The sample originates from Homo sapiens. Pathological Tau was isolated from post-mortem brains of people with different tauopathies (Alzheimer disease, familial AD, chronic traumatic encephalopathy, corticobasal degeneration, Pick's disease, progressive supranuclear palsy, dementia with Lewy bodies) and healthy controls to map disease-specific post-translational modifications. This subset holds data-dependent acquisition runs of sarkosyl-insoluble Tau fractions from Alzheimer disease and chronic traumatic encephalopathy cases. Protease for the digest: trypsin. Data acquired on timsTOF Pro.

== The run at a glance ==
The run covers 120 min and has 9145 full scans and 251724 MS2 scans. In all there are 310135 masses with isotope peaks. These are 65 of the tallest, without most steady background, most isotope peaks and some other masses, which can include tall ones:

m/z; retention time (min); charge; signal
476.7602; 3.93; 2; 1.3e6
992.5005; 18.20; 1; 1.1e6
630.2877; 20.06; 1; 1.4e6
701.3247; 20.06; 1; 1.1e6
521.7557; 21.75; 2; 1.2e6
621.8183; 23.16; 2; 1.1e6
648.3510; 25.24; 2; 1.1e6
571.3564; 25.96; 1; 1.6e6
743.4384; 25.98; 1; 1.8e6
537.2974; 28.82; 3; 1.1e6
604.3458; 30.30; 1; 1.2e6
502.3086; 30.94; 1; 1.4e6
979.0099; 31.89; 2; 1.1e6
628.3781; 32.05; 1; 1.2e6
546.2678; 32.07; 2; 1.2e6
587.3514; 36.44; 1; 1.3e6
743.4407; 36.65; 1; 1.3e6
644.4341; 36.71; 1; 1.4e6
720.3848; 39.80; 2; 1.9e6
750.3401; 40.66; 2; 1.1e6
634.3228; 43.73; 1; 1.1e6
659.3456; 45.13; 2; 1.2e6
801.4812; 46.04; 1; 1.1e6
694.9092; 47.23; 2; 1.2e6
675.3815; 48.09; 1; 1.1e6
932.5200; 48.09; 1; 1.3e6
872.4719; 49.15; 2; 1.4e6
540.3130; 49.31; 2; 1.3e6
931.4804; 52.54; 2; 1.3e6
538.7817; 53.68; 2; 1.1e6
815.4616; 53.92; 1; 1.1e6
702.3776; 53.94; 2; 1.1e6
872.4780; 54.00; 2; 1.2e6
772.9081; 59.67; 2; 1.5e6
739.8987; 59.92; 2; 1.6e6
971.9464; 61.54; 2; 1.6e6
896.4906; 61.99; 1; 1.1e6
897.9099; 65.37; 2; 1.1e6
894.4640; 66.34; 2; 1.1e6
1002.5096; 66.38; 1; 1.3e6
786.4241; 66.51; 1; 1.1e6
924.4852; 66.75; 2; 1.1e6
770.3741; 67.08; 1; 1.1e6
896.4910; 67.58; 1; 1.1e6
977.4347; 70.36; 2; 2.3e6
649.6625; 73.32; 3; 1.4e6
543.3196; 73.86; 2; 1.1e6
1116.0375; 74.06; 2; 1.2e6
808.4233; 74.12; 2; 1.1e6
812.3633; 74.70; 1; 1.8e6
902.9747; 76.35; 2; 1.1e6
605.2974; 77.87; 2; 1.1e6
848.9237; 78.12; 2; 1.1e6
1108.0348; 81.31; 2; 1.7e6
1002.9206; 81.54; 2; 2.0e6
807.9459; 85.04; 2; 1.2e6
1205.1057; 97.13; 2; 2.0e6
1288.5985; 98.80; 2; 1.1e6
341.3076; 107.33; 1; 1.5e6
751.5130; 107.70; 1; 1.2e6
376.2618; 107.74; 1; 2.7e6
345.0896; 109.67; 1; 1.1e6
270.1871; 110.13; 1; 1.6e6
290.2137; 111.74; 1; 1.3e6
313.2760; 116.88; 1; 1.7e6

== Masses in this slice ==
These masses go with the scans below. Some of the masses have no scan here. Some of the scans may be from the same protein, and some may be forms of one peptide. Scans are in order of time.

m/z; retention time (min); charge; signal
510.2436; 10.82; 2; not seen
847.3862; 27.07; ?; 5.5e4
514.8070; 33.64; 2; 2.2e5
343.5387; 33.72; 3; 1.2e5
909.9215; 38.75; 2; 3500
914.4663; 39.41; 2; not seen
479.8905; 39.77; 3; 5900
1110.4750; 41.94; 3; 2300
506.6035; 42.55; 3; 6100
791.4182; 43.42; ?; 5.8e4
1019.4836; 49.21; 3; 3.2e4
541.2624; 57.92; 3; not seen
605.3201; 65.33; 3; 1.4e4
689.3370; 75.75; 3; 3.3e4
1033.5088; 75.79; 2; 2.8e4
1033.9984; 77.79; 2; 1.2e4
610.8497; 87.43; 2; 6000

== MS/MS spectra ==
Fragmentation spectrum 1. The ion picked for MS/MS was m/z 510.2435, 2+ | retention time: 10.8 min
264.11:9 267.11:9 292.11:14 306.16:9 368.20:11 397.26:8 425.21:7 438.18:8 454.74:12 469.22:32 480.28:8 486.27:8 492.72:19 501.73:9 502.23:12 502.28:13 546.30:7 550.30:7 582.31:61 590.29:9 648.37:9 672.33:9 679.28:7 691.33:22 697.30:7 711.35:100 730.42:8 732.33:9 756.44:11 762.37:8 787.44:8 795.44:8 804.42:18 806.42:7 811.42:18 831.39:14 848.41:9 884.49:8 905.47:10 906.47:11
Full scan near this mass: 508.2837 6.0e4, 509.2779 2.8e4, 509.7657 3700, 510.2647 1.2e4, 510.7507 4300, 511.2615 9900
Suggested sequence: GNHELYMR - 0.99
Peak identities: internal HE at 267.11 | y2+ at 306.16 | y3+ at 469.22 | prec-NH3++ at 501.73 | y4+ at 582.31 | b6-NH3+ at 697.30 | y5+ at 711.35 | y6+ at 848.41

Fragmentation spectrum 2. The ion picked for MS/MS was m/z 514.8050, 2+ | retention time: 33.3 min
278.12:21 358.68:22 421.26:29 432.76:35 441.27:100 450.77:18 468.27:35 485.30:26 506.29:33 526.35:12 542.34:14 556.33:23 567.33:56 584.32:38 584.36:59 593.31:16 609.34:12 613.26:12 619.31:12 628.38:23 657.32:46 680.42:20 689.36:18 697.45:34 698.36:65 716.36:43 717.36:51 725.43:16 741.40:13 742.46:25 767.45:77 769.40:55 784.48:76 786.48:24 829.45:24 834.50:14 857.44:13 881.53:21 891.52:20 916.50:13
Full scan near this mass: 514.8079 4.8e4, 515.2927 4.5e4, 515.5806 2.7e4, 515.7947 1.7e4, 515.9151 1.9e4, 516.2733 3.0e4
Suggested sequence: HGLIYNALK - 0.99
Peak identities: b4+ at 421.26 | prec-NH3++ at 506.29 | a5+ at 556.33 | b5+ at 584.32 | b6+ at 698.36 | b7+ at 769.40 | y7+ at 834.50

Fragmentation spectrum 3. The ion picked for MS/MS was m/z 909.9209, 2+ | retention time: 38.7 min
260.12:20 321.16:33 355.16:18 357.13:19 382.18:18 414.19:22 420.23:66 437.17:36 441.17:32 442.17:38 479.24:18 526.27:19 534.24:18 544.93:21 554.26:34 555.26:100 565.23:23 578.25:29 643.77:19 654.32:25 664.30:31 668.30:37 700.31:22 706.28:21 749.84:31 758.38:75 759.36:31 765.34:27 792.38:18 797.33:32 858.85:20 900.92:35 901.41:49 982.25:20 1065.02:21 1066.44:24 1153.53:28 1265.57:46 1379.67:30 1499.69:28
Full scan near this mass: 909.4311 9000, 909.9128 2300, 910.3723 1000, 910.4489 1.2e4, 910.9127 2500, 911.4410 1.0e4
Suggested sequence: SSEHINEGETAMLVC[Propionamide]K - 0.99
Peak identities: y2+ at 321.16 | y3+ at 420.23 | b4+ at 441.17 | b5+ at 554.26 | b11++ at 578.25 | b12++ at 643.77 | b6+ at 668.30 | b13++ at 700.31 | b14++ at 749.84 | y13++ at 758.38 | b7+ at 797.33 | prec-H2O++ at 900.92 | prec-NH3++ at 901.41 | b10-H2O+ at 1066.44 | y11+ at 1265.57

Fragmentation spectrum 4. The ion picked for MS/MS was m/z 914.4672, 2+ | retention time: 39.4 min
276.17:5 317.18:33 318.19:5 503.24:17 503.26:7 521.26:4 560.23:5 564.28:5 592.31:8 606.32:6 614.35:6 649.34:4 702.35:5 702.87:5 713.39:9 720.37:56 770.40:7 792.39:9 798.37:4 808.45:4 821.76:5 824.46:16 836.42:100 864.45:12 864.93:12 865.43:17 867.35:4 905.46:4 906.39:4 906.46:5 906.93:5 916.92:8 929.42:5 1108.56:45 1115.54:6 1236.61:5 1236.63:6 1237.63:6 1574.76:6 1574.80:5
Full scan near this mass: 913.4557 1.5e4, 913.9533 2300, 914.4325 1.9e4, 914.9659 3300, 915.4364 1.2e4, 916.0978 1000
Suggested sequence: VGPP[Oxidation]GPAGAP[Oxidation]GPAGPLGEP[Oxidation]GK - 0.65
Peak identities: y3+ at 317.18 | y5+ at 503.24 | b6-H2O+ at 503.26 | b6+ at 521.26 | b7+ at 592.31 | b8+ at 649.34 | b9-H2O+ at 702.35 | y16++ at 702.87 | y7+ at 713.39 | b9+ at 720.37 | y8+ at 770.40 | y19++ at 836.42 | y20++ at 864.93 | y20++ M+1 at 865.43 | prec-H2O++ at 905.46 | y12+ at 1108.56 | b14+ at 1115.54 | y14+ at 1236.63 | y14+ M+1 at 1237.63 | y18+ at 1574.80

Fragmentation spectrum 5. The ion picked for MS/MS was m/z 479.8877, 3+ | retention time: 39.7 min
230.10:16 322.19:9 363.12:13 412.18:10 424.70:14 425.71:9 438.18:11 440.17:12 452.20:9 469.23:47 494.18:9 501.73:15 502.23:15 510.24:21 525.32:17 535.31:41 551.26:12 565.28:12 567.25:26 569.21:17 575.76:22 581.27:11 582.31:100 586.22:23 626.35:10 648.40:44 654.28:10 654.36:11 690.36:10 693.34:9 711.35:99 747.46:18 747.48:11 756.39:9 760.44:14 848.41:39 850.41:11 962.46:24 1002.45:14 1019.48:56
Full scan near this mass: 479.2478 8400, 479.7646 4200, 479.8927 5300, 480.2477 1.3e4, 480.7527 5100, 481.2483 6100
Against scan 1, this peptide measures about 418.17 Da heavier. The peaks in common include that scan's y3+, y4+, y5+ and y6+.
Suggested sequence: LC[Propionamide]MGNHELYMR - 0.99
Peak identities: internal C[Propionamide]MG at 363.12 | y6++ at 424.70 | internal GNHE at 438.18 | internal MGNH at 440.17 | y3-NH3+ at 452.20 | y3+ at 469.23 | y8-NH3++ at 501.73 | y8++ at 510.24 | y4-NH3+ at 565.28 | y9-NH3++ at 567.25 | y9++ at 575.76 | y4+ at 582.31 | y10-NH3++ at 654.28 | y5-H2O+ at 693.34 | y5+ at 711.35 | y6+ at 848.41 | y7+ at 962.46 | y8-NH3+ at 1002.45 | y8+ at 1019.48

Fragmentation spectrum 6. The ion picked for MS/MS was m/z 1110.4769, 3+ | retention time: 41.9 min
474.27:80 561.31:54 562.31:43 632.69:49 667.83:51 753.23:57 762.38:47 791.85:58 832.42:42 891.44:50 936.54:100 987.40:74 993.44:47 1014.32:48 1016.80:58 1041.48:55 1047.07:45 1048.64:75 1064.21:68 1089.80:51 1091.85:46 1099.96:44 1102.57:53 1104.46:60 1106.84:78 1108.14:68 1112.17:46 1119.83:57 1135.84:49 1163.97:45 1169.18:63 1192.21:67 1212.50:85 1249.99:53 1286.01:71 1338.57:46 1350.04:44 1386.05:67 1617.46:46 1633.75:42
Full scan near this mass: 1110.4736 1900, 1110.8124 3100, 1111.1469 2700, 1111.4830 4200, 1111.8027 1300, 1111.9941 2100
Suggested sequence: TAM[Oxidation]STPHVAEPAEN[Deamidated]EQDEQDENGAEASADLR - 0.25; or TAMSTP[Oxidation]HVAEPAEN[Deamidated]EQDEQDENGAEASADLR - 0.10; or TAM[Oxidation]STPHVAEPAENEQDEQDEN[Deamidated]GAEASADLR - 0.05
Same sequence; the site is what is uncertain.
Peak identities (top candidate): y4+ at 474.27 | y5+ at 561.31 | b15++ at 791.85 | y8+ at 832.42 | y18-H2O++ at 987.40 | b10+ at 1041.48 | prec-H2O+++ at 1104.46 | b21++ at 1163.97 | b22-NH3++ at 1212.50

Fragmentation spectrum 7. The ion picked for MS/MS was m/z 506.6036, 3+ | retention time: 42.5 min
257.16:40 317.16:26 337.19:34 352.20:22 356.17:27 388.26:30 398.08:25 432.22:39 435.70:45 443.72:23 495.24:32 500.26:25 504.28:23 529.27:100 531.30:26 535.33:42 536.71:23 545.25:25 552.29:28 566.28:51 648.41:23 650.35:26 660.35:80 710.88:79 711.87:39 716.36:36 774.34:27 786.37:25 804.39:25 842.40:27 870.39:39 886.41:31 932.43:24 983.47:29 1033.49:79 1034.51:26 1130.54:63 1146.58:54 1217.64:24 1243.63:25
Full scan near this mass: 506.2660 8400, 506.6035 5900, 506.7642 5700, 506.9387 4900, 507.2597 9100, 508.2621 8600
Suggested sequence: PTQEREELFIQK - 0.99
Peak identities: y2-H2O+ at 257.16 | y3+ at 388.26 | b7++ at 435.70 | y4+ at 535.33 | y5+ at 648.41 | y10++ at 660.35 | y11++ at 710.88 | a7+ at 842.40 | b7+ at 870.39 | b8+ at 983.47 | b9+ at 1130.54 | b10+ at 1243.63

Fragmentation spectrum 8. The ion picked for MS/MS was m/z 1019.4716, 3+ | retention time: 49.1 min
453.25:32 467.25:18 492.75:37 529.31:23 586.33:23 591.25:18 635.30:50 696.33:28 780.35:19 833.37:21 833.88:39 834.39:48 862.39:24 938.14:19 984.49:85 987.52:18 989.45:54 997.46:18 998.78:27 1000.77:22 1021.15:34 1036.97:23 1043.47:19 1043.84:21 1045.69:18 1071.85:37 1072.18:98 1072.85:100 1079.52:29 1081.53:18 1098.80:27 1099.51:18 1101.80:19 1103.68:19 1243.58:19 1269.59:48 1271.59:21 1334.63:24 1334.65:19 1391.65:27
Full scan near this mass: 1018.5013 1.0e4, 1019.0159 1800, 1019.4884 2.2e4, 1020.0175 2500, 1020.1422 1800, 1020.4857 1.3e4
Suggested sequence: GPQGLQGQQGGAGPTGPP[Oxidation]GEP[Oxidation]GDP[Oxidation]GPMGPIGSR - 0.30; or GPQGLQGQQGGAGPTGPP[Oxidation]GEP[Oxidation]GDPGPM[Oxidation]GPIGSR - 0.05
Same sequence; the site is what is uncertain.
Peak identities (top candidate): b5+ at 453.25 | y10++ at 492.75 | y5+ at 529.31 | y6+ at 586.33 | y13++ at 635.30 | y17++ at 833.37 | y17++ M+1 at 833.88 | y10+ at 984.49 | y21++ at 989.45 | b12+ at 1079.52 | y11-H2O+ at 1081.53 | y11+ at 1099.51 | y13+ at 1269.59 | b15+ at 1334.65 | b16+ at 1391.65

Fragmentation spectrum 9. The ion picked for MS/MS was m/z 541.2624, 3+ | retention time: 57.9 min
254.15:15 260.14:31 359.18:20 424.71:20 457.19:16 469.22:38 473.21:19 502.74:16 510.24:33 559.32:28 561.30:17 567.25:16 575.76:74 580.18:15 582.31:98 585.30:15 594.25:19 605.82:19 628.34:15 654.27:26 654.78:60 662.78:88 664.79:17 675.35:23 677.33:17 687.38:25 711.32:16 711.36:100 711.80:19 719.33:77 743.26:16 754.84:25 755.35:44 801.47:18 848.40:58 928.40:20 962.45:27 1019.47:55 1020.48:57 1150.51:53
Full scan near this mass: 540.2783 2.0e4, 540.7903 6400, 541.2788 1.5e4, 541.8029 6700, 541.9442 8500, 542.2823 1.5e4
Relative to scan 5, the neutral mass is about 184.12 Da heavier. Shared peaks include scan 5's y4+, y5+, y6+, y6++, y7+, y8+, y8++ and y9++.
Suggested sequence: LALC[Propionamide]MGNHELYMR - 0.99
Peak identities: internal ALC[Propionamide] at 359.18 | y6++ at 424.71 | y3+ at 469.22 | y7-NH3++ at 473.21 | y8++ at 510.24 | y9-NH3++ at 567.25 | y9++ at 575.76 | y4+ at 582.31 | y10-NH3++ at 654.27 | y10++ at 662.78 | y5+ at 711.36 | y11++ at 719.33 | y12++ at 754.84 | y6+ at 848.40 | y7+ at 962.45 | y8+ at 1019.47 | y8+ M+1 at 1020.48 | y9+ at 1150.51

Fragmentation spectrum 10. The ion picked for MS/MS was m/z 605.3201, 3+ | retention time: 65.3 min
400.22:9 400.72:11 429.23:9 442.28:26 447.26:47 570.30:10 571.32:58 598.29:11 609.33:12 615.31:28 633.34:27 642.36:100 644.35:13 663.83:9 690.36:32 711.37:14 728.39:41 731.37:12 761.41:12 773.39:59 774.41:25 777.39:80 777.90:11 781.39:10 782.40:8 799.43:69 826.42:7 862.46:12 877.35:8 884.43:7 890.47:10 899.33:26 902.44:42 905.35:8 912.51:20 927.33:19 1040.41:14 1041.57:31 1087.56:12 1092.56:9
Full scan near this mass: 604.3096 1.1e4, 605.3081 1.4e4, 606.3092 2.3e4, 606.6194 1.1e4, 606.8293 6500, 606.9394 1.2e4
Suggested sequence: KTQEQLALEMAELT[Dehydrated]AR - 0.80
Peak identities: b7++ at 400.22 | y4+ at 442.28 | y5+ at 571.32 | b5-NH3+ at 598.29 | b5+ at 615.31 | y6+ at 642.36 | b6-NH3+ at 711.37 | b6+ at 728.39 | y7+ at 773.39 | b7-NH3+ at 782.40 | b7+ at 799.43 | y8-H2O+ at 884.43 | y8+ at 902.44 | b8+ at 912.51 | b9+ at 1041.57

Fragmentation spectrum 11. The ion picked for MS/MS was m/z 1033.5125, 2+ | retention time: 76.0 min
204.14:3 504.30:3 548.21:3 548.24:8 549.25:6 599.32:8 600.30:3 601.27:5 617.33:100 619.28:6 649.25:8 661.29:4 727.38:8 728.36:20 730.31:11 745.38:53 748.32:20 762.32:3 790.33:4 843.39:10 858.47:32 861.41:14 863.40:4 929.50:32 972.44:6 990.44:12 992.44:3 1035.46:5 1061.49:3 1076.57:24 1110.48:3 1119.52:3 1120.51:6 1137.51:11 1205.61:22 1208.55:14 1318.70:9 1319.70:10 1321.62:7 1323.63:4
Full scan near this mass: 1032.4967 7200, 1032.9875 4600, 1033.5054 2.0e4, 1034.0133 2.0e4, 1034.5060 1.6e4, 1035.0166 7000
Suggested sequence: VTTMDAELEFAIQPNTTGK - 0.99
Peak identities: y2+ at 204.14 | b5+ at 548.24 | y6-H2O+ at 599.32 | y6-NH3+ at 600.30 | b6-H2O+ at 601.27 | y6+ at 617.33 | b6+ at 619.28 | y7-H2O+ at 727.38 | y7-NH3+ at 728.36 | b7-H2O+ at 730.31 | y7+ at 745.38 | b7+ at 748.32 | b8-H2O+ at 843.39 | y8+ at 858.47 | b8+ at 861.41 | y9+ at 929.50 | b9-H2O+ at 972.44 | b9+ at 990.44 | y10+ at 1076.57 | b10-H2O+ at 1119.52 | b10+ at 1137.51 | y11+ at 1205.61 | b11+ at 1208.55 | y12+ at 1318.70 | y12+ M+1 at 1319.70 | b12+ at 1321.62

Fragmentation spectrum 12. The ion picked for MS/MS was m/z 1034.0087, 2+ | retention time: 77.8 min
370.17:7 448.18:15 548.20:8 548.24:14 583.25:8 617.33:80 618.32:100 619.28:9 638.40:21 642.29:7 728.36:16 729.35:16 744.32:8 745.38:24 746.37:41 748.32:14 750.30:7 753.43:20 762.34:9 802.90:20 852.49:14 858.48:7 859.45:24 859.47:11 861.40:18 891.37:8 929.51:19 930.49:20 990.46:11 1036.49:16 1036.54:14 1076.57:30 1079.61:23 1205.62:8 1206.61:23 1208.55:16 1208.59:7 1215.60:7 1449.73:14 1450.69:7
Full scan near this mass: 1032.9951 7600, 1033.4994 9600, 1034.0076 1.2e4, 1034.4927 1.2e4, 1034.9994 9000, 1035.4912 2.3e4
Suggested sequence: VTTMDAELEFAIQPNTTGK via the M+1 peak - 0.60; or VTTMDAELEFAIQPN[Deamidated]TTGK - 0.10; or VTTMDAELEFAIQ[Deamidated]PNTTGK - 0.10
Peak identities (top candidate): b5+ at 548.24 | y6+ at 617.33 | b6+ at 619.28 | y7-NH3+ at 728.36 | y7+ at 745.38 | b7+ at 748.32 | y8+ at 858.48 | y8+ M+1 at 859.47 | b8+ at 861.40 | y9+ at 929.51 | b9+ at 990.46 | y10+ at 1076.57 | y11+ at 1205.62 | b11+ at 1208.55

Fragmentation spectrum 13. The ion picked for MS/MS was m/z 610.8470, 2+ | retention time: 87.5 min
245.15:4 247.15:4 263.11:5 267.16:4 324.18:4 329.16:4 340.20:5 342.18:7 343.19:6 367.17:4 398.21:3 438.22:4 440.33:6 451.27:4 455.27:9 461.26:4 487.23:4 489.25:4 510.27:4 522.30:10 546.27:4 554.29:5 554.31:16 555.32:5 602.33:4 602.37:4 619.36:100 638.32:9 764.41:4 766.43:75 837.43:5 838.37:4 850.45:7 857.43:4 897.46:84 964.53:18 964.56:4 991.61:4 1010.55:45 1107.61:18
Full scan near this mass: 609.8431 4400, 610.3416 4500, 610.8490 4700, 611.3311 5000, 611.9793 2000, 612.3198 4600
Suggested sequence: LPIMFPALYR - 0.99
Peak identities: internal PIM at 342.18 | y3+ at 451.27 | b4+ at 455.27 | internal PIMF at 489.25 | y4+ at 522.30 | y9++ at 554.31 | b5+ at 602.33 | y5+ at 619.36 | y6+ at 766.43 | y7+ at 897.46 | y8+ at 1010.55 | y9+ at 1107.61

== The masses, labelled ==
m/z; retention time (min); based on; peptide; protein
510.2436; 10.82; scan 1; GNHELYMR; MSN (or a close relative)
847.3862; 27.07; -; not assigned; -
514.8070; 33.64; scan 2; HGLIYNALK; PPP2R5D (or a close relative)
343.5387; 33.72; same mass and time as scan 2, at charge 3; HGLIYNALK; PPP2R5D (or a close relative)
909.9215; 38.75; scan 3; SSEHINEGETAMLVC[Propionamide]K; BSG
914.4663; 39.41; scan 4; VGPP[Oxidation]GPAGAP[Oxidation]GPAGPLGEP[Oxidation]GK (uncertain); COL5A2, if the peptide is right
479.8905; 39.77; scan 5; LC[Propionamide]MGNHELYMR; MSN (or a close relative)
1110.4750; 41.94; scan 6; TAM[Oxidation]STPHVAEPAEN[Deamidated]EQDEQDENGAEASADLR (only a guess); MSN, if the peptide is right
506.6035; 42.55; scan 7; PTQEREELFIQK; PPP2R5D
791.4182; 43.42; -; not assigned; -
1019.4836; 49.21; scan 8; GPQGLQGQQGGAGPTGPP[Oxidation]GEP[Oxidation]GDP[Oxidation]GPMGPIGSR (only a guess); COL5A2, if the peptide is right
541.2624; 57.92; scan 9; LALC[Propionamide]MGNHELYMR; MSN (or a close relative)
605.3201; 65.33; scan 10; KTQEQLALEMAELT[Dehydrated]AR (uncertain); MSN, if the peptide is right
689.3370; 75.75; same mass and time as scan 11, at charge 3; VTTMDAELEFAIQPNTTGK; MSN (or a close relative)
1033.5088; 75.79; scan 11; VTTMDAELEFAIQPNTTGK; MSN (or a close relative)
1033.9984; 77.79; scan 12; VTTMDAELEFAIQPNTTGK via the M+1 peak (modification uncertain); MSN (or a close relative)
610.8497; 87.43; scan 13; LPIMFPALYR; PPP2R5D

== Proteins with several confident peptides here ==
- Scans 1, 5, 9, 11 and 12: 4 peptides of Moesin (MSN, P26038). These scans cover residues 9-27 and 281-293 of its 577 residues. Each could also come from a close relative. Scans 6 and 10 may belong here too.
- Scans 2, 7 and 13: 3 peptides of Serine/threonine-protein phosphatase 2A 56 kDa regulatory subunit delta isoform (PPP2R5D, Q14738). These scans cover residues 110-121, 443-452 and 463-471 of its 602 residues. 1 of the peptides could also come from a close relative.